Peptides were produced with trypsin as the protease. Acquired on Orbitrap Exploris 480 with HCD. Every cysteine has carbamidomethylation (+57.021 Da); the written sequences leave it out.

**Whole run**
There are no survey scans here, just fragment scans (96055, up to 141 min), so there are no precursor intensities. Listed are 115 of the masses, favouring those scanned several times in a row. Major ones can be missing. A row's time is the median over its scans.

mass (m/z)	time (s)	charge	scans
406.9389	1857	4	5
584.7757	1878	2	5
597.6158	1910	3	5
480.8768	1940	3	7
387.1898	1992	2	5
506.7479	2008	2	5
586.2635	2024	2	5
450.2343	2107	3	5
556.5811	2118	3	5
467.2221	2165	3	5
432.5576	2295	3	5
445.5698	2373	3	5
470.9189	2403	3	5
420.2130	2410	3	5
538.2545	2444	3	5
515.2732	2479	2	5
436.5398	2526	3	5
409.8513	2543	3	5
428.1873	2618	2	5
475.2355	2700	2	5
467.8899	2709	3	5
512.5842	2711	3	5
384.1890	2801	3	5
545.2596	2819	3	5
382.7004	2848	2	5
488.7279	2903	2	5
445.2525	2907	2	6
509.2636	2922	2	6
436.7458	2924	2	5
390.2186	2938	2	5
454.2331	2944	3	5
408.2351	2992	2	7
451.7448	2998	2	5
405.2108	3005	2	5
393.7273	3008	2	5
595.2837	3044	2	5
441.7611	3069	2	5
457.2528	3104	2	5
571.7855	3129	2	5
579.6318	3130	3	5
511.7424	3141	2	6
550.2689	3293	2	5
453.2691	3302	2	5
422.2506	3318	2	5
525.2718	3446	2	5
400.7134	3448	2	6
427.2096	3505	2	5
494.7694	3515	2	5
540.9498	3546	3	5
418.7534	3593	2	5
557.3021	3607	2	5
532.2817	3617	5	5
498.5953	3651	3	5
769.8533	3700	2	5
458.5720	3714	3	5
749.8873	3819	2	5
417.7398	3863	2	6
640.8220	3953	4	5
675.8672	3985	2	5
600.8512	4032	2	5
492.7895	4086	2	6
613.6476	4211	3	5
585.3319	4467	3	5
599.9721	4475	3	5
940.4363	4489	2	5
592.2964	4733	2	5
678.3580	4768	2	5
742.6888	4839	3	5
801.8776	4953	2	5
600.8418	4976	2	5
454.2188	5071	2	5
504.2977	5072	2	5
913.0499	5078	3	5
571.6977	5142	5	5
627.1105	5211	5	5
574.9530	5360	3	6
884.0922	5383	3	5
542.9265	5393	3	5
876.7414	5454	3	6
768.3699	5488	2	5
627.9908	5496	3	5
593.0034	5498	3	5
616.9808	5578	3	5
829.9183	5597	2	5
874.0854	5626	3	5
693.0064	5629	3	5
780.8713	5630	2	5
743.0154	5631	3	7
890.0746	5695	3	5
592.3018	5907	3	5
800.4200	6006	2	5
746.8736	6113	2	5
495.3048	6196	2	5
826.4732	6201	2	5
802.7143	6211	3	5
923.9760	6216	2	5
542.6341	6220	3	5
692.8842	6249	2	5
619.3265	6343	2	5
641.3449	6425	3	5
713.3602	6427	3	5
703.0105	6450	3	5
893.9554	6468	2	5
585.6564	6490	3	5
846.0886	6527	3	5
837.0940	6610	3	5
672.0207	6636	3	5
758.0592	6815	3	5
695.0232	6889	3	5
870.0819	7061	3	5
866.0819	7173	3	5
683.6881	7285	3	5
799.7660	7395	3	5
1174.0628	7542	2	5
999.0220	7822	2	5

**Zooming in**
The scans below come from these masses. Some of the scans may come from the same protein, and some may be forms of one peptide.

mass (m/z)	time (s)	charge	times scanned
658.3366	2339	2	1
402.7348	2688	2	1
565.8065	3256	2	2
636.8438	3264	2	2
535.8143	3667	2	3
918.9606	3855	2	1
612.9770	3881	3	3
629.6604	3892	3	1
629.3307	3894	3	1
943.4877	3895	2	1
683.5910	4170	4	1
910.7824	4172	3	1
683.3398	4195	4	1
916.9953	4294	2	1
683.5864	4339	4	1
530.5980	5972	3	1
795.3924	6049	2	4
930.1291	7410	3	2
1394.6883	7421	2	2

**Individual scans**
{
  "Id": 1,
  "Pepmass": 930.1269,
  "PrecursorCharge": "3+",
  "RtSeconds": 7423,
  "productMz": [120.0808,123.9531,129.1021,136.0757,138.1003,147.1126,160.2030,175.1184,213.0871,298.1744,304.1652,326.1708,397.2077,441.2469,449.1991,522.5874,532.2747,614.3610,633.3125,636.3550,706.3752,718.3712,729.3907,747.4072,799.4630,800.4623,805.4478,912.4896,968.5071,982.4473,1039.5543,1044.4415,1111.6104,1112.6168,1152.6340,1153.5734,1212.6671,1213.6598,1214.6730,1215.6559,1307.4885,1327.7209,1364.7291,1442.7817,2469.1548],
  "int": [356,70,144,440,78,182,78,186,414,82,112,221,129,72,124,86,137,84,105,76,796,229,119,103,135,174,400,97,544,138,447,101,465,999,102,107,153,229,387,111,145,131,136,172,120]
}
Sequence: IGYDGIVFATDASNPDLAYVPADIYK - probable, 90%
What each peak is: 147.1126 y1, 706.3752 y6, 805.4478 y7, 968.5071 y8, 1039.5543 y9, 1152.6340 y10, 1364.7291 y12, 449.1991 b4, 718.3712 b7, 129.1021 y1-H2O, 326.1708 internal PDL, 397.2077 internal PDLA, 120.0808 imm F, 136.0757 imm Y
Further peaks fit a co-eluting peptide: VGFLDLTPSQPTVDVLR (2+), giving 175.1184 y1, 304.1652 b3, 532.2747 b5, 799.4630 y7, 1111.6104 y10

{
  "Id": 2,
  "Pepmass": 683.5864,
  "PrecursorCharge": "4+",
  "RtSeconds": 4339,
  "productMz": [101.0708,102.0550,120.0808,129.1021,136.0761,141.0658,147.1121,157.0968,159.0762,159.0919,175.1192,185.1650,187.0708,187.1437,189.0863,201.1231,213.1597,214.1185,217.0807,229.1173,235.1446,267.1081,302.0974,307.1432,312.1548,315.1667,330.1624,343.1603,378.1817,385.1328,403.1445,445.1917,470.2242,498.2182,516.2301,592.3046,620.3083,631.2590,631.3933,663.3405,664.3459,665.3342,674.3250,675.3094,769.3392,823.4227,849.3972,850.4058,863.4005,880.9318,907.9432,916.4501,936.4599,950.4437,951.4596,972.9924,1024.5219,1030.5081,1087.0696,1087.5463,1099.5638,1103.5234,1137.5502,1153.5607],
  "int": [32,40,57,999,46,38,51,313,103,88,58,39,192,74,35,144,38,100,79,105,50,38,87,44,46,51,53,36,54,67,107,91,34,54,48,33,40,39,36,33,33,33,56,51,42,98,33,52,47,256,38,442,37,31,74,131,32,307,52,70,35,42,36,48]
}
Sequence: GVGEDTIDIAN(+0.98)SSRPINKNELEACK - probable, 90%; else GVGEDTIDIANSSRPIN(+0.98)KNELEACK - outside chance, 5%
The doubt is over which residue is modified.
What each peak is (first sequence): 147.1121 y1, 307.1432 y2, 378.1817 y3, 620.3083 y5, 863.4005 y7, 823.4227 y14²⁺, 880.9318 y15²⁺, 916.4501 y16²⁺, 972.9924 y17²⁺, 1030.5081 y18²⁺, 157.0968 b2, 214.1185 b3, 343.1603 b4, 907.9432 y16-NH3²⁺, 769.3392 b8-H2O, 129.1021 a2, 315.1667 a4, 159.0762 internal GE-CO, 187.0708 internal GE, 189.0863 internal DT-CO, 201.1231 internal ID-CO, 217.0807 internal DT, 229.1173 internal ID, 302.0974 internal GED, 403.1445 internal GEDT, 445.1917 internal DTID, 102.0550 imm E

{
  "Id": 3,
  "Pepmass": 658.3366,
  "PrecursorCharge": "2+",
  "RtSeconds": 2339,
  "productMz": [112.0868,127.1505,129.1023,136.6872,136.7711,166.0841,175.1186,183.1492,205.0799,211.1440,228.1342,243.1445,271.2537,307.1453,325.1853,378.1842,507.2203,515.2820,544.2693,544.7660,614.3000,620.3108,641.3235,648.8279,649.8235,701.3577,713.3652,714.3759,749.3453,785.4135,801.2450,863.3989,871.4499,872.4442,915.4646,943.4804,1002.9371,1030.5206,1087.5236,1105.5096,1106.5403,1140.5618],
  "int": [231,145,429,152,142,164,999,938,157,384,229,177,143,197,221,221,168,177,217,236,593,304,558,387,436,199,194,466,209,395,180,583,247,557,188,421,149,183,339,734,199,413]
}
Relative to scan 2, this peptide measures about 1415.66 Da lighter. Recurring here: that scan's y2, y3, y5 and y7.
Sequence: PINKNELEACK - secure, 99%
What each peak is: 307.1453 y2, 378.1842 y3, 507.2203 y4, 620.3108 y5, 749.3453 y6, 863.3989 y7, 1105.5096 y9, 211.1440 b2, 325.1853 b3, 129.1023 y1-H2O, 1087.5236 y9-H2O, 544.2693 y9-H2O²⁺, 544.7660 y9-NH3²⁺, 183.1492 a2, 649.8235 precursor-NH3²⁺

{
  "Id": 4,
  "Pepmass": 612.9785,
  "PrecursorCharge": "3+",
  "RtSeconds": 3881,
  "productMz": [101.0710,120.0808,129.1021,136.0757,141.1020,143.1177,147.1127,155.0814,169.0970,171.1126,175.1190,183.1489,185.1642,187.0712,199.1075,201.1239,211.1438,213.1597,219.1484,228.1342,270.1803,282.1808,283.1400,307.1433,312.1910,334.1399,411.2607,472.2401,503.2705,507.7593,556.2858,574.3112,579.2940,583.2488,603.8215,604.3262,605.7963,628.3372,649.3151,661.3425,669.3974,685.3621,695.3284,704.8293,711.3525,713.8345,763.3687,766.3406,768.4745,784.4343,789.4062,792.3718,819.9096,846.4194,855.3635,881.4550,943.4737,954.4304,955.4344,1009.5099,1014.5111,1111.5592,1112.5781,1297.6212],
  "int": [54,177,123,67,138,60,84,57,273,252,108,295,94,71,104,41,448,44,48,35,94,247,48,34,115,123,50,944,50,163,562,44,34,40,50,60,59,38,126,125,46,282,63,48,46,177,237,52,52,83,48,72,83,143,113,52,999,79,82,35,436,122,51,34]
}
Sequence: TPIVESGGSGAGLKEFCK - secure, 99%
What each peak is: 147.1127 y1, 307.1433 y2, 583.2488 y4, 711.3525 y5, 881.4550 y7, 1009.5099 y9, 605.7963 y12²⁺, 1297.6212 y13, 649.3151 y13²⁺, 713.8345 y14²⁺, 763.3687 y15²⁺, 819.9096 y16²⁺, 579.2940 y17³⁺, 199.1075 b2, 312.1910 b3, 411.2607 b4, 129.1021 y1-H2O, 704.8293 y14-H2O²⁺, 171.1126 a2, 120.0808 imm F
Further peaks fit a co-eluting peptide: IPAPGQSAWAAR (2+), giving 175.1190 y1, 211.1438 b2, 282.1808 b3, 503.2705 y4, 574.3112 y5, 661.3425 y6, 846.4194 y8, 943.4737 y9, 1014.5111 y10, 1111.5592 y11

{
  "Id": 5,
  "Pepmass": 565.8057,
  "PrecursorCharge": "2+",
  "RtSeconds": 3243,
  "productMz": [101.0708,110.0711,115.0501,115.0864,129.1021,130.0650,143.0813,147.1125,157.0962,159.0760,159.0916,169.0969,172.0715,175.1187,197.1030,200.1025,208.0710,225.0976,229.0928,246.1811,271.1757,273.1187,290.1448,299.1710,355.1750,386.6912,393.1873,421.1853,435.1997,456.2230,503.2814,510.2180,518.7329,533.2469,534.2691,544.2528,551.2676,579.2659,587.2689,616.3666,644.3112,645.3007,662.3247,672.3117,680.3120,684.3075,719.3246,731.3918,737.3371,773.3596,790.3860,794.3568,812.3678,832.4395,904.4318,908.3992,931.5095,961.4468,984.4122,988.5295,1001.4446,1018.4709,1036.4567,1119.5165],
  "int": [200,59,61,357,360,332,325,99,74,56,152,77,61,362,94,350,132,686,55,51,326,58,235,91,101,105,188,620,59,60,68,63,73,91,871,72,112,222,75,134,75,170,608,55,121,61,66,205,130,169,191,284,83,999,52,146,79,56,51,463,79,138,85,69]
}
Sequence: AAGVTDIQEVK - secure, 99%
What each peak is: 147.1125 y1, 246.1811 y2, 503.2814 y4, 616.3666 y5, 731.3918 y6, 832.4395 y7, 931.5095 y8, 988.5295 y9, 143.0813 b2, 200.1025 b3, 299.1710 b4, 129.1021 y1-H2O, 115.0864 a2, 271.1757 a4, 101.0708 imm Q
Further peaks fit a co-eluting peptide: SHPAWTGGNQQLMDR (3+), giving 175.1187 y1, 225.0976 b2, 290.1448 y2, 393.1873 b4, 421.1853 y3, 534.2691 y4, 579.2659 b5, 662.3247 y5, 680.3120 b6, 737.3371 b7, 790.3860 y6, 794.3568 b8, 904.4318 y7, 908.3992 b9, 961.4468 y8, 1018.4709 y9, 1036.4567 b10, 1119.5165 y10

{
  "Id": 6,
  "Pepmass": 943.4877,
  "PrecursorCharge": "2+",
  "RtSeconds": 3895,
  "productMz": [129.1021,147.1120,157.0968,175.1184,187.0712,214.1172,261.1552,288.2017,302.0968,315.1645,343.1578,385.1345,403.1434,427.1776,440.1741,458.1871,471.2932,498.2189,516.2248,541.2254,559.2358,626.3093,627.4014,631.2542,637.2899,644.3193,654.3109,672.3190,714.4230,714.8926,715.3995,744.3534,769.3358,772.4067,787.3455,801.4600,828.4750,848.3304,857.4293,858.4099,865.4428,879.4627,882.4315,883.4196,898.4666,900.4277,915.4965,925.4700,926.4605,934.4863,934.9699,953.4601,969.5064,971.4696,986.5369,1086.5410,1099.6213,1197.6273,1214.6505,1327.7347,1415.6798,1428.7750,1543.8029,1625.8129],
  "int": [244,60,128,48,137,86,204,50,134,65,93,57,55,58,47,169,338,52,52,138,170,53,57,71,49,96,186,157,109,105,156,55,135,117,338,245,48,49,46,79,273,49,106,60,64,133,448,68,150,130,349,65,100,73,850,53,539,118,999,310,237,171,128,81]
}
Against scan 2, this peptide measures about 845.36 Da lighter. Shared peaks include scan 2's b2, b3, b4 and y1.
Sequence: GVGEDTIDIANSSRPINK - secure, 99%
What each peak is: 147.1120 y1, 261.1552 y2, 471.2932 y4, 627.4014 y5, 714.4230 y6, 801.4600 y7, 915.4965 y8, 986.5369 y9, 1099.6213 y10, 1214.6505 y11, 1327.7347 y12, 1428.7750 y13, 714.8926 y13²⁺, 1543.8029 y14, 772.4067 y14²⁺, 865.4428 y16²⁺, 157.0968 b2, 214.1172 b3, 343.1578 b4, 458.1871 b5, 559.2358 b6, 672.3190 b7, 787.3455 b8, 900.4277 b9, 971.4696 b10, 1415.6798 b14, 1625.8129 b16, 898.4666 y8-NH3, 969.5064 y9-NH3, 1197.6273 y11-NH3, 440.1741 b5-H2O, 541.2254 b6-H2O, 654.3109 b7-H2O, 769.3358 b8-H2O, 882.4315 b9-H2O, 953.4601 b10-H2O, 129.1021 a2, 315.1645 a4, 644.3193 a7, 934.4863 precursor-H2O²⁺, 934.9699 precursor-NH3²⁺, 187.0712 internal GE, 302.0968 internal GED, 403.1434 internal GEDT, 715.3995 y13²⁺ 13C

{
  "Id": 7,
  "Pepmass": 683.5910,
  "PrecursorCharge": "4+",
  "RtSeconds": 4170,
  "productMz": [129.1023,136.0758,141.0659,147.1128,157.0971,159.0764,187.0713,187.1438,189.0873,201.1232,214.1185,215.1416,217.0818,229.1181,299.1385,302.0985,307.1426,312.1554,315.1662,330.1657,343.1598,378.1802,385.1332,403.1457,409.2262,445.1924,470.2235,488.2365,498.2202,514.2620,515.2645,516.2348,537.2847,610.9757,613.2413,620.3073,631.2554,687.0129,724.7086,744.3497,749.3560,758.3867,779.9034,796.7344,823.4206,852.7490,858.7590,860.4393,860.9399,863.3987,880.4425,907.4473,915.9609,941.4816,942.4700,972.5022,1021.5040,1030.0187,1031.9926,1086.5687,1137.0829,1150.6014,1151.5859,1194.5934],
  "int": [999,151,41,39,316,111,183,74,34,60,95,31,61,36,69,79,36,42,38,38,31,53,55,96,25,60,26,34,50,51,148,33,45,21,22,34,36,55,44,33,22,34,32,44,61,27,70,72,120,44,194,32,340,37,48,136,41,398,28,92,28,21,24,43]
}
Sequence: GVGEDTIDIANSSRPINKNELEACK picked at isotope +1 - secure, 99%
What each peak is: 147.1128 y1, 307.1426 y2, 378.1802 y3, 620.3073 y5, 749.3560 y6, 863.3987 y7, 779.9034 y13²⁺, 823.4206 y14²⁺, 880.4425 y15²⁺, 915.9609 y16²⁺, 610.9757 y16³⁺, 972.5022 y17²⁺, 1030.0187 y18²⁺, 687.0129 y18³⁺, 724.7086 y19³⁺, 1137.0829 y20²⁺, 758.3867 y20³⁺, 1194.5934 y21²⁺, 796.7344 y21³⁺, 858.7590 y23³⁺, 157.0971 b2, 214.1185 b3, 343.1598 b4, 907.4473 y16-NH3²⁺, 1021.5040 y18-NH3²⁺, 129.1023 a2, 315.1662 a4, 159.0764 internal GE-CO, 187.0713 internal GE, 189.0873 internal DT-CO, 201.1232 internal ID-CO, 217.0818 internal DT, 229.1181 internal ID, 302.0985 internal GED, 312.1554 internal DTI-H2O, 330.1657 internal DTI, 403.1457 internal GEDT, 445.1924 internal DTID

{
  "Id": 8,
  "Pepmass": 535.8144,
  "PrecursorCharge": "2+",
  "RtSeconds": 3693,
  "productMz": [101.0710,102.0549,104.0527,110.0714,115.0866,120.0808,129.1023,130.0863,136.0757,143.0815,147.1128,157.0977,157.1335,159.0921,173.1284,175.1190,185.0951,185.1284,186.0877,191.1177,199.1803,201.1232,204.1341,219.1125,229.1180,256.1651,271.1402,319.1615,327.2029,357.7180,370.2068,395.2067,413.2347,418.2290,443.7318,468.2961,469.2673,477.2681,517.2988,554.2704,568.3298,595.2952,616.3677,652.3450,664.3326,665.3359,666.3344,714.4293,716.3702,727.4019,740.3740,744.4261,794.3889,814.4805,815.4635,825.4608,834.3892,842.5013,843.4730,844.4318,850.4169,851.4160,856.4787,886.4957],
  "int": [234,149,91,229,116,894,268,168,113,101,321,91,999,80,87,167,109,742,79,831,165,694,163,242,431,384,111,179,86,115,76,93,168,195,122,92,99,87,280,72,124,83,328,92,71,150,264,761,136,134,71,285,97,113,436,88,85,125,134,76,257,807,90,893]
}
Sequence: ALAAQVVVDGK - secure, 99%
What each peak is: 147.1128 y1, 204.1341 y2, 319.1615 y3, 418.2290 y4, 517.2988 y5, 616.3677 y6, 744.4261 y7, 815.4635 y8, 886.4957 y9, 185.1284 b2, 256.1651 b3, 327.2029 b4, 129.1023 y1-H2O, 130.0863 y1-NH3, 727.4019 y7-NH3, 157.1335 a2, 271.1402 internal AAQ, 370.2068 internal AAQV, 101.0710 imm Q

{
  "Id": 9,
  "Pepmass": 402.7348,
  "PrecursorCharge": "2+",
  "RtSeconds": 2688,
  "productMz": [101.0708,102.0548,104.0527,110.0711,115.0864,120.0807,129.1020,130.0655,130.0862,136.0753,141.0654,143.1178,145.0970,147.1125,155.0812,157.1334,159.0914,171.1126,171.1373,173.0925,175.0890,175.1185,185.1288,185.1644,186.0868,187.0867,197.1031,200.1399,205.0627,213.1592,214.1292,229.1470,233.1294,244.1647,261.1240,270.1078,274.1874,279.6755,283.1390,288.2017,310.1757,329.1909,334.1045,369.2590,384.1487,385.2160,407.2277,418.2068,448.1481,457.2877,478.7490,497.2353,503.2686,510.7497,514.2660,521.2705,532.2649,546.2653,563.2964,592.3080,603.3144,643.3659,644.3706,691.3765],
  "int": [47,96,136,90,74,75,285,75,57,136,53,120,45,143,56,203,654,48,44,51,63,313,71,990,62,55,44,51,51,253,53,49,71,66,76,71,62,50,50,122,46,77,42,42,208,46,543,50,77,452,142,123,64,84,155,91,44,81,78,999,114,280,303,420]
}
Sequence: LVANPYK - secure, 99%
What each peak is: 147.1125 y1, 310.1757 y2, 407.2277 y3, 521.2705 y4, 592.3080 y5, 691.3765 y6, 213.1592 b2, 129.1020 y1-H2O, 130.0862 y1-NH3, 185.1644 a2, 283.1390 internal ANP, 136.0753 imm Y
Further peaks fit a co-eluting peptide: M(+15.99)GENIWGRPK (3+), giving 205.0627 b2, 244.1647 y2, 334.1045 b3, 448.1481 b4, 457.2877 y4, 643.3659 y5

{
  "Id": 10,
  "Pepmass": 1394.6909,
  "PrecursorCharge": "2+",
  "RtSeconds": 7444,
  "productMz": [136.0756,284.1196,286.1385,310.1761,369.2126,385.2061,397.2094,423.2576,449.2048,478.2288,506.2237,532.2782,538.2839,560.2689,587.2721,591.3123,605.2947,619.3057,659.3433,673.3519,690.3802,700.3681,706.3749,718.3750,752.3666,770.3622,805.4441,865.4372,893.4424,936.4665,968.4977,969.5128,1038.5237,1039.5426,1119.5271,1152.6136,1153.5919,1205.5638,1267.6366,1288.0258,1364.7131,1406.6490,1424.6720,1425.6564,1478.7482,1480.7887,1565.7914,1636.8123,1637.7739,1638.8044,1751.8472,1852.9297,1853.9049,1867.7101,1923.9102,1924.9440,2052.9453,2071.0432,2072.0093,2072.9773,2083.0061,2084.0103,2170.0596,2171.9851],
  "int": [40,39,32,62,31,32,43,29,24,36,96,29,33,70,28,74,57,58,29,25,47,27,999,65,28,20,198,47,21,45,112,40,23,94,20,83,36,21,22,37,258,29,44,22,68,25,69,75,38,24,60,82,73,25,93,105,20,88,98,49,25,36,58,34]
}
The same neutral mass as scan 1, at another charge and at about the same time. Shared peaks include that scan's b4, b7, y6, y7, y8, y9, y10 and y12.
Sequence: IGYDGIVFATDASNPDLAYVPADIYK - secure, 99%
What each peak is: 310.1761 y2, 423.2576 y3, 538.2839 y4, 706.3749 y6, 805.4441 y7, 968.4977 y8, 1039.5426 y9, 1152.6136 y10, 1267.6366 y11, 1364.7131 y12, 1478.7482 y13, 1565.7914 y14, 1636.8123 y15, 1751.8472 y16, 1852.9297 y17, 1923.9102 y18, 2071.0432 y19, 2170.0596 y20, 449.2048 b4, 506.2237 b5, 619.3057 b6, 718.3750 b7, 865.4372 b8, 936.4665 b9, 1424.6720 b14, 2083.0061 b20, 591.3123 y5-H2O, 700.3681 b7-H2O, 1205.5638 b12-H2O, 1406.6490 b14-H2O, 478.2288 a5, 690.3802 a7, 286.1385 internal DGI, 385.2061 internal DGIV, 397.2094 internal PDLA, 560.2689 internal PDLAY, 136.0756 imm Y, 2084.0103 b20 13C

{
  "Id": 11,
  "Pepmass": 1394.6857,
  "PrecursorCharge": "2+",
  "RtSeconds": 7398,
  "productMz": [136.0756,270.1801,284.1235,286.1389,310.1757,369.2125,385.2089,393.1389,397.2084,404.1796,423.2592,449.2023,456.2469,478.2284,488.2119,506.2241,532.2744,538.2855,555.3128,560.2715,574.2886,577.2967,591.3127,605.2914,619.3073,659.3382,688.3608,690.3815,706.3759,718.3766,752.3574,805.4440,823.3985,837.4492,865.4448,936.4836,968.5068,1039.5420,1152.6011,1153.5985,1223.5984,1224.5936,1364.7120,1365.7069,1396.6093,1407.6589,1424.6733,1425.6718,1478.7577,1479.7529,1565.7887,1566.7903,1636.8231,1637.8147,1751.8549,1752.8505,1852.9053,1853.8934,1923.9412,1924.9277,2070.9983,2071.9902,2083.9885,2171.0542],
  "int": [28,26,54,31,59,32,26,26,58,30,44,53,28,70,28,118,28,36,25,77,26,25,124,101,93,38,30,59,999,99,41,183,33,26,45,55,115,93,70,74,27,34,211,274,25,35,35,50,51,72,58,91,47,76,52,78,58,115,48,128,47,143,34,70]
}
Same neutral mass as scan 1, at another charge and at about the same time. The peaks in common include that scan's b4, b7, y6, y7, y8, y9 and y12.
Sequence: IGYDGIVFATDASNPDLAYVPADIYK - secure, 99%
What each peak is: 310.1757 y2, 423.2592 y3, 538.2855 y4, 706.3759 y6, 805.4440 y7, 968.5068 y8, 1039.5420 y9, 1364.7120 y12, 1478.7577 y13, 1565.7887 y14, 1636.8231 y15, 1751.8549 y16, 1852.9053 y17, 1923.9412 y18, 2070.9983 y19, 449.2023 b4, 506.2241 b5, 619.3073 b6, 718.3766 b7, 865.4448 b8, 936.4836 b9, 1223.5984 b12, 1424.6733 b14, 591.3127 y5-H2O, 688.3608 y6-H2O, 488.2119 b5-H2O, 478.2284 a5, 690.3815 a7, 837.4492 a8, 270.1801 internal GIV, 284.1235 internal PAD, 286.1389 internal DGI, 385.2089 internal DGIV, 393.1389 internal GYDG, 397.2084 internal PDLA, 560.2715 internal PDLAY, 659.3382 internal PDLAYV, 136.0756 imm Y, 1224.5936 b12 13C, 1365.7069 y12 13C, 1425.6718 b14 13C, 1479.7529 y13 13C, 1566.7903 y14 13C, 1637.8147 y15 13C, 1752.8505 y16 13C, 1853.8934 y17 13C

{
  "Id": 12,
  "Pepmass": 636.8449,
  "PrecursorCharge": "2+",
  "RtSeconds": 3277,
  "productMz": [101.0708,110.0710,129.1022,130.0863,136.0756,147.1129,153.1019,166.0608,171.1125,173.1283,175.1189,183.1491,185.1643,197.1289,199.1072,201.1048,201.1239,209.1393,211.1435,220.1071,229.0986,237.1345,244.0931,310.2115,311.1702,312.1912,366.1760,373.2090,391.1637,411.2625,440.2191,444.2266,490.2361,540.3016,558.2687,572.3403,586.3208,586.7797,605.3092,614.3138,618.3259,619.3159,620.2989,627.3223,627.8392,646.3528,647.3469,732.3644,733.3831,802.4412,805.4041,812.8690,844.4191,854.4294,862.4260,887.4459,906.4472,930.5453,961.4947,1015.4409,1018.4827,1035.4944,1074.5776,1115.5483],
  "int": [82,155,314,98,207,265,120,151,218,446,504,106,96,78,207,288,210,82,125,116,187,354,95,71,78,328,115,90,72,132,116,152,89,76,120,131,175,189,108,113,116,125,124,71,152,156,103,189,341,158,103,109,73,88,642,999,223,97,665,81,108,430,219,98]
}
Relative to scan 4, the neutral mass is about 564.24 Da lighter. Shared peaks include scan 4's b2, b3, b4 and y1. Shifted by that mass: scan 4's y13 to 733.3831 (y9 here).
Sequence: TPIVESGGSGAGLK - secure, 99%
What each peak is: 147.1129 y1, 646.3528 y8, 733.3831 y9, 862.4260 y10, 961.4947 y11, 1074.5776 y12, 586.3208 y13²⁺, 199.1072 b2, 312.1912 b3, 411.2625 b4, 540.3016 b5, 129.1022 y1-H2O, 130.0863 y1-NH3, 844.4191 y10-H2O, 171.1125 a2, 627.8392 precursor-H2O²⁺, 310.2115 internal PIV

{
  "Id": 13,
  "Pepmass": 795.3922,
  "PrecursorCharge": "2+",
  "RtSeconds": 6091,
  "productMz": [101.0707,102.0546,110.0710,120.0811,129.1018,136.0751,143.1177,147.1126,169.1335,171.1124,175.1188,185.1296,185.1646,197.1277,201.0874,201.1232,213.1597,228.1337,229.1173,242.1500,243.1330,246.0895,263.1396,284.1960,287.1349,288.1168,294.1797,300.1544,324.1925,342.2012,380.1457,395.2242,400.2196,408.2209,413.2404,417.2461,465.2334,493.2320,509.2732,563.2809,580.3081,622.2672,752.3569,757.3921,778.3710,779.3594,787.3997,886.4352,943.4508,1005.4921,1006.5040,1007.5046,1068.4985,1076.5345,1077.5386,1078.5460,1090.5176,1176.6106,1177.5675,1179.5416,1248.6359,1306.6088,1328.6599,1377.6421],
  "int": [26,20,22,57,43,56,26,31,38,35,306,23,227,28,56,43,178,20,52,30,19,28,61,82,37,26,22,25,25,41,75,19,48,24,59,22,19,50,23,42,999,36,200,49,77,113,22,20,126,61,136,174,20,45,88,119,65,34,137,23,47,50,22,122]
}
Sequence: IVAESFGETFTNFK - secure, 99%
What each peak is: 147.1126 y1, 294.1797 y2, 408.2209 y3, 509.2732 y4, 757.3921 y6, 886.4352 y7, 943.4508 y8, 1090.5176 y9, 1177.5675 y10, 1306.6088 y11, 1377.6421 y12, 213.1597 b2, 284.1960 b3, 413.2404 b4, 129.1018 y1-H2O, 395.2242 b4-H2O, 185.1646 a2, 288.1168 internal AES, 300.1544 internal VAE, 102.0546 imm E, 120.0811 imm F

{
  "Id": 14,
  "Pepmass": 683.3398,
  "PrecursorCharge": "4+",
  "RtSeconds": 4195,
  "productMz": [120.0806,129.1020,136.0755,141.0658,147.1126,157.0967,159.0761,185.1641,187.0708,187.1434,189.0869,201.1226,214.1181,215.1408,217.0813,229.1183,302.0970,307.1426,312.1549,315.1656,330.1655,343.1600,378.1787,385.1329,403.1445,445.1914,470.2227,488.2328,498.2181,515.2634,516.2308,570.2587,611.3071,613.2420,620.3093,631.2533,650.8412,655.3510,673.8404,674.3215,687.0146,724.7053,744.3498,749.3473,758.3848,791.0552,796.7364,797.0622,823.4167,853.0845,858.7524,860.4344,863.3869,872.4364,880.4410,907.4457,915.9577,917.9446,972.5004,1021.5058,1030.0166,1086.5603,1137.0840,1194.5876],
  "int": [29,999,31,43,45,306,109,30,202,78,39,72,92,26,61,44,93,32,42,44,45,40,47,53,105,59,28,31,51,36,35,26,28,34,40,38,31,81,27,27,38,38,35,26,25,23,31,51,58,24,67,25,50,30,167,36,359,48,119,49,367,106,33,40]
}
Relative to scan 2, this peptide measures about 0.99 Da lighter. Recurring here: that scan's b3, b4, y1, y2, y3, y5, y7 and y14²⁺. Moved by the same mass, divided by the ion's charge: that scan's y15²⁺ to 880.4410, y16²⁺ to 915.9577, y17²⁺ to 972.5004, y18²⁺ to 1030.0166.
Sequence: GVGEDTIDIANSSRPINKNELEACK - secure, 99%
What each peak is: 147.1126 y1, 307.1426 y2, 378.1787 y3, 620.3093 y5, 749.3473 y6, 863.3869 y7, 823.4167 y14²⁺, 880.4410 y15²⁺, 915.9577 y16²⁺, 972.5004 y17²⁺, 1030.0166 y18²⁺, 687.0146 y18³⁺, 1086.5603 y19²⁺, 724.7053 y19³⁺, 1137.0840 y20²⁺, 758.3848 y20³⁺, 1194.5876 y21²⁺, 796.7364 y21³⁺, 858.7524 y23³⁺, 157.0967 b2, 214.1181 b3, 343.1600 b4, 907.4457 y16-NH3²⁺, 1021.5058 y18-NH3²⁺, 129.1020 a2, 315.1656 a4, 159.0761 internal GE-CO, 187.0708 internal GE, 189.0869 internal DT-CO, 201.1226 internal ID-CO, 217.0813 internal DT, 229.1183 internal ID, 302.0970 internal GED, 312.1549 internal DTI-H2O, 330.1655 internal DTI, 403.1445 internal GEDT, 445.1914 internal DTID

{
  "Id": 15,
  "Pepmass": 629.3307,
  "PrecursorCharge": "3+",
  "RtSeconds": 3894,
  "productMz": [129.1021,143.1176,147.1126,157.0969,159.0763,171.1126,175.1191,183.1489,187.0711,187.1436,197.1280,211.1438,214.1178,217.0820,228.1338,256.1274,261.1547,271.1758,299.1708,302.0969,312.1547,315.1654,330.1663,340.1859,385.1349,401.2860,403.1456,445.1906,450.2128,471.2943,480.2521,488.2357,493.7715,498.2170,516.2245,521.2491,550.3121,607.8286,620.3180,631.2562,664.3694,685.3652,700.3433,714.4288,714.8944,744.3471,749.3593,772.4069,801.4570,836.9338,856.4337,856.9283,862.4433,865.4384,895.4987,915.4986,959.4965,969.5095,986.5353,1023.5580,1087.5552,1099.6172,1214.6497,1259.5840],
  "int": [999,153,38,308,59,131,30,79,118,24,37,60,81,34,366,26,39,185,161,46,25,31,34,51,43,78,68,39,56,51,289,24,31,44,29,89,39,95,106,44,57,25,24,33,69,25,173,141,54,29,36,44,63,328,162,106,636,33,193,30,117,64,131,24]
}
The same neutral mass as scan 6, in a different charge state and at about the same time. Recurring here: that scan's y7, y8, y9, y10, y11, y13²⁺, y14²⁺ and y16²⁺.
Sequence: GVGEDTIDIANSSRPINK - probable, 90%
What each peak is: 147.1126 y1, 261.1547 y2, 471.2943 y4, 714.4288 y6, 801.4570 y7, 915.4986 y8, 986.5353 y9, 493.7715 y9²⁺, 1099.6172 y10, 550.3121 y10²⁺, 1214.6497 y11, 607.8286 y11²⁺, 664.3694 y12²⁺, 714.8944 y13²⁺, 772.4069 y14²⁺, 836.9338 y15²⁺, 865.4384 y16²⁺, 157.0969 b2, 214.1178 b3, 1259.5840 b13, 969.5095 y9-NH3, 856.4337 y16-H2O²⁺, 856.9283 y16-NH3²⁺, 129.1021 a2, 159.0763 internal GE-CO, 183.1489 internal PI-CO, 187.0711 internal GE, 211.1438 internal PI, 217.0820 internal DT, 302.0969 internal GED, 312.1547 internal DTI-H2O, 330.1663 internal DTI, 403.1456 internal GEDT, 445.1906 internal DTID
Further peaks fit a co-eluting peptide: AVGAPIEVAGM(+15.99)AR (2+), giving 171.1126 b2, 175.1191 y1, 228.1338 b3, 299.1708 b4, 450.2128 y4, 521.2491 y5, 620.3180 y6, 749.3593 y7, 862.4433 y8, 959.4965 y9, 1087.5552 y11

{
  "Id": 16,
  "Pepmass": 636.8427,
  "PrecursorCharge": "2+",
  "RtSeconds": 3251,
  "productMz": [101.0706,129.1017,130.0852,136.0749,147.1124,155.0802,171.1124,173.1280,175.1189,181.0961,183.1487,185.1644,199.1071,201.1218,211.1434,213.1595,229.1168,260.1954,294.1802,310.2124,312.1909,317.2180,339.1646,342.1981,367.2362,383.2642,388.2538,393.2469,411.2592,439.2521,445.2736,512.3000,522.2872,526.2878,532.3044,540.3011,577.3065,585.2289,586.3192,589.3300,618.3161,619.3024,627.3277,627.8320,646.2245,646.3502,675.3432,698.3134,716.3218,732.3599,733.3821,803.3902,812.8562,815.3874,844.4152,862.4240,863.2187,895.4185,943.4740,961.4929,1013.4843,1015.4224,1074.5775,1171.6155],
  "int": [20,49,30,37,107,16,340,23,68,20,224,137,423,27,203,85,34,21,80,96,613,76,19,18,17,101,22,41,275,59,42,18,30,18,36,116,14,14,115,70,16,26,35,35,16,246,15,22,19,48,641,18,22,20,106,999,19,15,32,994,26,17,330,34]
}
Same precursor as scan 12 and at about the same time. The peaks in common include scan 12's b5, y1, y8, y9, y10, y11, y12 and y13²⁺.
Sequence: TPIVESGGSGAGLK - secure, 99%
What each peak is: 147.1124 y1, 260.1954 y2, 317.2180 y3, 388.2538 y4, 445.2736 y5, 532.3044 y6, 589.3300 y7, 646.3502 y8, 733.3821 y9, 862.4240 y10, 961.4929 y11, 1074.5775 y12, 586.3192 y13²⁺, 199.1071 b2, 312.1909 b3, 411.2592 b4, 540.3011 b5, 627.3277 b6, 1013.4843 b12, 129.1017 y1-H2O, 130.0852 y1-NH3, 844.4152 y10-H2O, 943.4740 y11-H2O, 577.3065 y13-H2O²⁺, 181.0961 b2-H2O, 294.1802 b3-H2O, 393.2469 b4-H2O, 522.2872 b5-H2O, 171.1124 a2, 383.2642 a4, 627.8320 precursor-H2O²⁺, 183.1487 internal PI-CO, 185.1644 internal IV-CO, 201.1218 internal VE-CO, 211.1434 internal PI, 213.1595 internal IV, 229.1168 internal VE, 310.2124 internal PIV, 439.2521 internal PIVE, 526.2878 internal PIVES

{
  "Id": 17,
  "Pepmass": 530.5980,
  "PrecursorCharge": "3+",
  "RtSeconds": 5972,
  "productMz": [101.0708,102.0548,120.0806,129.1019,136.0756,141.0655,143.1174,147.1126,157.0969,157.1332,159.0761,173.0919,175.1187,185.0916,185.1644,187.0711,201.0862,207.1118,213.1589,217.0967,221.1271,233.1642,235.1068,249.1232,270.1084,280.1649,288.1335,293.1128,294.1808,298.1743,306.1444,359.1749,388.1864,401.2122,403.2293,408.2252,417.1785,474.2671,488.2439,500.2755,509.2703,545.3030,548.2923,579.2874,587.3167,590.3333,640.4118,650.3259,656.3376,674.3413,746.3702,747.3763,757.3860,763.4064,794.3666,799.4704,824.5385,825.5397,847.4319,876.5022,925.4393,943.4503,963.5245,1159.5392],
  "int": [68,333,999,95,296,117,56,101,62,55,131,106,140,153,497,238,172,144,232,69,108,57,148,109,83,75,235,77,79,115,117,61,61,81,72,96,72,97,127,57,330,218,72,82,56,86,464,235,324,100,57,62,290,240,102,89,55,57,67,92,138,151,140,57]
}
Same neutral mass as scan 13, at another charge, but 2 min earlier. Recurring here: that scan's b2, y1, y2, y3, y4, y6 and y8.
Sequence: IVAESFGETFTNFK - secure, 99%
What each peak is: 147.1126 y1, 294.1808 y2, 408.2252 y3, 509.2703 y4, 656.3376 y5, 757.3860 y6, 943.4503 y8, 213.1589 b2, 500.2755 b5, 129.1019 y1-H2O, 925.4393 y8-H2O, 1159.5392 y10-H2O, 185.1644 a2, 102.0548 imm E, 120.0806 imm F

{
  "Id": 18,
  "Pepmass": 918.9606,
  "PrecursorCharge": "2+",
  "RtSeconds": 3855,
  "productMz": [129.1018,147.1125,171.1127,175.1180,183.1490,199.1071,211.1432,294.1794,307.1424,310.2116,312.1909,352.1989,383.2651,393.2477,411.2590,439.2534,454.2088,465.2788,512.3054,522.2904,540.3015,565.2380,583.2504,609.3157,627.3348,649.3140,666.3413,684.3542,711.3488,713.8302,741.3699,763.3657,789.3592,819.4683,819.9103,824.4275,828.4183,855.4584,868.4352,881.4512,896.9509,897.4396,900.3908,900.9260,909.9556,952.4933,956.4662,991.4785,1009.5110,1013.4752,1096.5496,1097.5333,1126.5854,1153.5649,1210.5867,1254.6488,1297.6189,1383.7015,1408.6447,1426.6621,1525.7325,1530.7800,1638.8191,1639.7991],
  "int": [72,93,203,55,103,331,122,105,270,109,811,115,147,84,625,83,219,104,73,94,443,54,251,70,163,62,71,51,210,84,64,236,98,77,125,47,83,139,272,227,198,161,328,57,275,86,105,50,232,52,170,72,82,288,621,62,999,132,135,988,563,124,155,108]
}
The same neutral mass as scan 4, in a different charge state and at about the same time. Shared peaks include scan 4's y5, y7, y9, y13, y13²⁺, y14²⁺, y15²⁺ and y16²⁺.
Sequence: TPIVESGGSGAGLKEFCK - secure, 99%
What each peak is: 147.1125 y1, 307.1424 y2, 454.2088 y3, 583.2504 y4, 711.3488 y5, 824.4275 y6, 881.4512 y7, 952.4933 y8, 1009.5110 y9, 1096.5496 y10, 1153.5649 y11, 1210.5867 y12, 1297.6189 y13, 649.3140 y13²⁺, 1426.6621 y14, 713.8302 y14²⁺, 1525.7325 y15, 763.3657 y15²⁺, 1638.8191 y16, 819.9103 y16²⁺, 868.4352 y17²⁺, 199.1071 b2, 312.1909 b3, 411.2590 b4, 540.3015 b5, 627.3348 b6, 684.3542 b7, 741.3699 b8, 828.4183 b9, 956.4662 b11, 1013.4752 b12, 1126.5854 b13, 1254.6488 b14, 1383.7015 b15, 1530.7800 b16, 129.1018 y1-H2O, 565.2380 y4-H2O, 1408.6447 y14-H2O, 294.1794 b3-H2O, 393.2477 b4-H2O, 522.2904 b5-H2O, 609.3157 b6-H2O, 666.3413 b7-H2O, 171.1127 a2, 383.2651 a4, 512.3054 a5, 909.9556 precursor-H2O²⁺, 183.1490 internal PI-CO, 211.1432 internal PI, 310.2116 internal PIV, 439.2534 internal PIVE

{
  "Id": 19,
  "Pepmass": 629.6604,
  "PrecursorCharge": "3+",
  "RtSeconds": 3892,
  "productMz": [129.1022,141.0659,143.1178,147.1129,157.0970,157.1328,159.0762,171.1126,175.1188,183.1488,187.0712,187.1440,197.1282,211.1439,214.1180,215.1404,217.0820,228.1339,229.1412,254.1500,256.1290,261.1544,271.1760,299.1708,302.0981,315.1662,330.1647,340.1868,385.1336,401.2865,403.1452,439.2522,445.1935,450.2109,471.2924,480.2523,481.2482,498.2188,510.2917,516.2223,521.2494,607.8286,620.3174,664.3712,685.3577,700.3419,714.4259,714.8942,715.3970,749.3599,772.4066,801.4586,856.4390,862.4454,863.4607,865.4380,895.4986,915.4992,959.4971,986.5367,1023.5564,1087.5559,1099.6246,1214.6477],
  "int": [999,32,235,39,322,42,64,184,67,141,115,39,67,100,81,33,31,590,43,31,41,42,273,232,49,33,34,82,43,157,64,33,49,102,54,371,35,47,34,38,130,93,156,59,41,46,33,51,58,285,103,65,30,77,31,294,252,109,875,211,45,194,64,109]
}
Sequence: GVGEDTIDIANSSRPINK picked at isotope +1 - secure, 99%
What each peak is: 147.1129 y1, 261.1544 y2, 471.2924 y4, 714.4259 y6, 801.4586 y7, 915.4992 y8, 986.5367 y9, 1099.6246 y10, 1214.6477 y11, 607.8286 y11²⁺, 664.3712 y12²⁺, 714.8942 y13²⁺, 772.4066 y14²⁺, 865.4380 y16²⁺, 157.0970 b2, 214.1180 b3, 856.4390 y16-H2O²⁺, 129.1022 a2, 299.1708 internal IAN, 302.0981 internal GED, 330.1647 internal DTI, 403.1452 internal GEDT, 445.1935 internal DTID, 715.3970 y13²⁺ 13C

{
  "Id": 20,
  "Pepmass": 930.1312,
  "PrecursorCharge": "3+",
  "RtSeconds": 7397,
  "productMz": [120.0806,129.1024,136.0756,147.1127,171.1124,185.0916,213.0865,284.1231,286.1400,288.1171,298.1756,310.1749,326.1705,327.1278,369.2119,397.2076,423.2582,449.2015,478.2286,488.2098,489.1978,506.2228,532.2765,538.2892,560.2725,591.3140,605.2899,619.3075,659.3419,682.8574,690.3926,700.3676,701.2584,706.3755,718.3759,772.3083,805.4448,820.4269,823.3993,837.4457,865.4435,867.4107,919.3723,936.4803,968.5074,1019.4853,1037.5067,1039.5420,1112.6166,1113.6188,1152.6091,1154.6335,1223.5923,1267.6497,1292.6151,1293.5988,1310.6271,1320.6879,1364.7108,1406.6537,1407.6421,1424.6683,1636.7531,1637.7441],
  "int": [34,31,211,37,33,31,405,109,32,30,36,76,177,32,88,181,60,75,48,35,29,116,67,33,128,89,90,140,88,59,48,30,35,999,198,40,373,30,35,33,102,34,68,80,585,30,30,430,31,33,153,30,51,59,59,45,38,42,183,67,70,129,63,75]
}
Same neutral mass as scan 10, at another charge. The peaks in common include scan 10's y3, y4, y6, y7, y8, y9, y11 and y12.
Sequence: IGYDGIVFATDASNPDLAYVPADIYK - secure, 99%
What each peak is: 147.1127 y1, 310.1749 y2, 423.2582 y3, 538.2892 y4, 706.3755 y6, 805.4448 y7, 968.5074 y8, 1039.5420 y9, 1267.6497 y11, 1364.7108 y12, 682.8574 y12²⁺, 171.1124 b2, 449.2015 b4, 506.2228 b5, 619.3075 b6, 718.3759 b7, 865.4435 b8, 936.4803 b9, 1223.5923 b12, 1310.6271 b13, 1424.6683 b14, 1636.7531 b16, 129.1024 y1-H2O, 591.3140 y5-H2O, 488.2098 b5-H2O, 700.3676 b7-H2O, 1292.6151 b13-H2O, 1406.6537 b14-H2O, 1407.6421 b14-NH3, 478.2286 a5, 837.4457 a8, 185.0916 internal PD-CO, 213.0865 internal PD, 284.1231 internal PAD, 286.1400 internal DGI, 288.1171 internal ATD, 326.1705 internal PDL, 327.1278 internal NPD, 397.2076 internal PDLA, 560.2725 internal PDLAY, 659.3419 internal PDLAYV, 120.0806 imm F, 136.0756 imm Y, 1637.7441 b16 13C

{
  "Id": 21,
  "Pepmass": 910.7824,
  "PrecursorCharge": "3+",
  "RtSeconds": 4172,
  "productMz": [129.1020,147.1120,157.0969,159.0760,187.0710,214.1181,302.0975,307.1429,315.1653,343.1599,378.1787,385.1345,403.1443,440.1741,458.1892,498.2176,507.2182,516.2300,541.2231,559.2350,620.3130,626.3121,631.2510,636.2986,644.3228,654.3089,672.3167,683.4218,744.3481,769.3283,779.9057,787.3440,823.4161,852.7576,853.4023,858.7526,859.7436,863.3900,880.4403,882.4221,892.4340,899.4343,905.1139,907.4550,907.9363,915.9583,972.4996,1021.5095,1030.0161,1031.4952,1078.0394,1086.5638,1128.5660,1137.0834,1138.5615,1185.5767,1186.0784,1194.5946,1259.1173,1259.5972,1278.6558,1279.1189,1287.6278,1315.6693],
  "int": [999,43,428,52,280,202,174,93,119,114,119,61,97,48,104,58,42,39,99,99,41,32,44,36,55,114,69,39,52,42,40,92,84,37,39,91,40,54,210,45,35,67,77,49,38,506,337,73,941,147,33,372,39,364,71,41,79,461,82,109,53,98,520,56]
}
Same neutral mass as scan 14, at another charge and at about the same time. Recurring here: scan 14's y15²⁺, y16²⁺, y17²⁺, y18²⁺, y19²⁺, y20²⁺, y21²⁺ and y23³⁺.
Sequence: GVGEDTIDIANSSRPINKNELEACK - secure, 99%
What each peak is: 147.1120 y1, 307.1429 y2, 378.1787 y3, 507.2182 y4, 620.3130 y5, 863.3900 y7, 1315.6693 y11, 779.9057 y13²⁺, 823.4161 y14²⁺, 880.4403 y15²⁺, 915.9583 y16²⁺, 972.4996 y17²⁺, 1030.0161 y18²⁺, 1086.5638 y19²⁺, 1137.0834 y20²⁺, 1194.5946 y21²⁺, 1259.1173 y22²⁺, 1287.6278 y23²⁺, 858.7526 y23³⁺, 157.0969 b2, 214.1181 b3, 343.1599 b4, 458.1892 b5, 559.2350 b6, 672.3167 b7, 787.3440 b8, 907.4550 y16-NH3²⁺, 1021.5095 y18-NH3²⁺, 1078.0394 y19-NH3²⁺, 1128.5660 y20-NH3²⁺, 1185.5767 y21-H2O²⁺, 1186.0784 y21-NH3²⁺, 1279.1189 y23-NH3²⁺, 440.1741 b5-H2O, 541.2231 b6-H2O, 654.3089 b7-H2O, 769.3283 b8-H2O, 882.4221 b9-H2O, 129.1020 a2, 315.1653 a4, 644.3228 a7, 905.1139 precursor-NH3³⁺, 159.0760 internal GE-CO, 187.0710 internal GE, 302.0975 internal GED, 403.1443 internal GEDT

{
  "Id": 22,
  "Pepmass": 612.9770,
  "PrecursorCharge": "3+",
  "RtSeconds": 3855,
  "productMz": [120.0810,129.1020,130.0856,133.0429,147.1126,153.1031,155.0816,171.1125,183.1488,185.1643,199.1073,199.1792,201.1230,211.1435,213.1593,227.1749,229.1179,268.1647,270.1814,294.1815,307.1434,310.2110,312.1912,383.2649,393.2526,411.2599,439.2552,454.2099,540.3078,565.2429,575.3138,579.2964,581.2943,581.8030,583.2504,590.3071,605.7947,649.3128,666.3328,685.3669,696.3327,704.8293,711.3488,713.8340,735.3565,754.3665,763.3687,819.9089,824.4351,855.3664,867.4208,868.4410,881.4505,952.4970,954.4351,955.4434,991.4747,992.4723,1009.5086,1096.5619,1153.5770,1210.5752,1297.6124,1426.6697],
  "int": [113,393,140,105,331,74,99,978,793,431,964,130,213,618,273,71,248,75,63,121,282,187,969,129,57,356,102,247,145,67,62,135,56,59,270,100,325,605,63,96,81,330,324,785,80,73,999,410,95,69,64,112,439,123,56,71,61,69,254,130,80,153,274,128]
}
Same neutral mass as scan 18, in a different charge state and at about the same time. Shared peaks include that scan's y12, y13, y13²⁺, y14, y14²⁺, y15²⁺, y16²⁺ and y17²⁺.
Sequence: TPIVESGGSGAGLKEFCK - secure, 99%
What each peak is: 147.1126 y1, 307.1434 y2, 454.2099 y3, 583.2504 y4, 711.3488 y5, 824.4351 y6, 881.4505 y7, 952.4970 y8, 1009.5086 y9, 1096.5619 y10, 1153.5770 y11, 1210.5752 y12, 605.7947 y12²⁺, 1297.6124 y13, 649.3128 y13²⁺, 1426.6697 y14, 713.8340 y14²⁺, 763.3687 y15²⁺, 819.9089 y16²⁺, 868.4410 y17²⁺, 579.2964 y17³⁺, 199.1073 b2, 312.1912 b3, 411.2599 b4, 540.3078 b5, 129.1020 y1-H2O, 130.0856 y1-NH3, 565.2429 y4-H2O, 992.4723 y9-NH3, 704.8293 y14-H2O²⁺, 754.3665 y15-H2O²⁺, 294.1815 b3-H2O, 393.2526 b4-H2O, 666.3328 b7-H2O, 867.4208 b10-H2O, 171.1125 a2, 383.2649 a4, 183.1488 internal PI-CO, 185.1643 internal IV-CO, 201.1230 internal VE-CO, 211.1435 internal PI, 213.1593 internal IV, 229.1179 internal VE, 310.2110 internal PIV, 439.2552 internal PIVE, 120.0810 imm F, 133.0429 imm C(cam)

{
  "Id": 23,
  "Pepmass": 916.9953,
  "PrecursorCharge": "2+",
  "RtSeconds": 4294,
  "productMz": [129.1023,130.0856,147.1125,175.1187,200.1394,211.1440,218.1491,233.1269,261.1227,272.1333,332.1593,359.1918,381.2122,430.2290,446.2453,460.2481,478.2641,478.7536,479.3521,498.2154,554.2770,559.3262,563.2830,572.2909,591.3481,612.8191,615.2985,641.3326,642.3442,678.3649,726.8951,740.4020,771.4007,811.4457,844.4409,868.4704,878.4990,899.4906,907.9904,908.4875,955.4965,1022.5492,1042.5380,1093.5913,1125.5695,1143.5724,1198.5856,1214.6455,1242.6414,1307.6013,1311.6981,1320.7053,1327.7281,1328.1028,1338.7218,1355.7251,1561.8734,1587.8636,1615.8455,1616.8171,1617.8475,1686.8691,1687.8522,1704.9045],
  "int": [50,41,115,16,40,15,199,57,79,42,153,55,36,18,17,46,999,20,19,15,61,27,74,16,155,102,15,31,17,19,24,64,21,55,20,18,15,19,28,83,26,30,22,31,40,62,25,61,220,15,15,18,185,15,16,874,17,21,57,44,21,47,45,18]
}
Sequence: RDQIQVAGSSTVLPYAK - secure, 99%
What each peak is: 147.1125 y1, 218.1491 y2, 381.2122 y3, 478.2641 y4, 591.3481 y5, 878.4990 y8, 1022.5492 y10, 1093.5913 y11, 1320.7053 y13, 1561.8734 y15, 272.1333 b2, 641.3326 b5, 740.4020 b6, 811.4457 b7, 868.4704 b8, 955.4965 b9, 1042.5380 b10, 1143.5724 b11, 572.2909 b11²⁺, 1242.6414 b12, 1355.7251 b13, 678.3649 b13²⁺, 726.8951 b14²⁺, 1615.8455 b15, 1686.8691 b16, 129.1023 y1-H2O, 130.0856 y1-NH3, 200.1394 y2-H2O, 1125.5695 b11-H2O, 563.2830 b11-H2O²⁺, 612.8191 b12-H2O²⁺, 1338.7218 b13-NH3, 1214.6455 a12, 1327.7281 a13, 907.9904 precursor-H2O²⁺, 908.4875 precursor-NH3²⁺, 211.1440 internal LP, 233.1269 internal PY-CO, 261.1227 internal PY, 332.1593 internal PYA

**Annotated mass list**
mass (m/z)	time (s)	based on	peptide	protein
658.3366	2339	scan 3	PINKNELEACK	Solute-binding component of ABC transporter (Q1MLW7)
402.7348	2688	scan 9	LVANPYK	Solute-binding component of ABC transporter (Q1MLW7)
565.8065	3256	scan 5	AAGVTDIQEVK	Solute-binding component of ABC transporter (Q1MLW7)
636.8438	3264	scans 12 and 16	TPIVESGGSGAGLK	Solute-binding component of ABC transporter (Q1MLW7)
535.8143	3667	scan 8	ALAAQVVVDGK	Solute-binding component of ABC transporter (Q1MLW7)
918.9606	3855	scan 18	TPIVESGGSGAGLKEFCK	Solute-binding component of ABC transporter (Q1MLW7)
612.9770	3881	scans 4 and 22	TPIVESGGSGAGLKEFCK	Solute-binding component of ABC transporter (Q1MLW7)
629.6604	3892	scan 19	GVGEDTIDIANSSRPINK picked at isotope +1	Solute-binding component of ABC transporter (Q1MLW7)
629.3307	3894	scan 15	GVGEDTIDIANSSRPINK	Solute-binding component of ABC transporter (Q1MLW7)
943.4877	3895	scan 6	GVGEDTIDIANSSRPINK	Solute-binding component of ABC transporter (Q1MLW7)
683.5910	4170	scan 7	GVGEDTIDIANSSRPINKNELEACK picked at isotope +1	Solute-binding component of ABC transporter (Q1MLW7)
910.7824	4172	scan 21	GVGEDTIDIANSSRPINKNELEACK	Solute-binding component of ABC transporter (Q1MLW7)
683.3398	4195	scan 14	GVGEDTIDIANSSRPINKNELEACK	Solute-binding component of ABC transporter (Q1MLW7)
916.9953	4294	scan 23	RDQIQVAGSSTVLPYAK	Solute-binding component of ABC transporter (Q1MLW7)
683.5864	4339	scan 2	GVGEDTIDIAN(+0.98)SSRPINKNELEACK (site uncertain)	Solute-binding component of ABC transporter (Q1MLW7)
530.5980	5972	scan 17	IVAESFGETFTNFK	Solute-binding component of ABC transporter (Q1MLW7)
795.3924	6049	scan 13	IVAESFGETFTNFK	Solute-binding component of ABC transporter (Q1MLW7)
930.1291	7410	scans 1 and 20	IGYDGIVFATDASNPDLAYVPADIYK	Solute-binding component of ABC transporter (Q1MLW7)
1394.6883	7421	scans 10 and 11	IGYDGIVFATDASNPDLAYVPADIYK	Solute-binding component of ABC transporter (Q1MLW7)

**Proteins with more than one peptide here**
- Scans 1, 2, 3, 4, 5, 6, 7, 8, 9, 10, 11, 12, 13, 14, 15, 16, 17, 18, 19, 20, 21, 22 and 23: 11 peptides of Solute-binding component of ABC transporter (RL0542, Q1MLW7, Rhizobium johnstonii). These scans cover residues 24-152 of its 344 residues.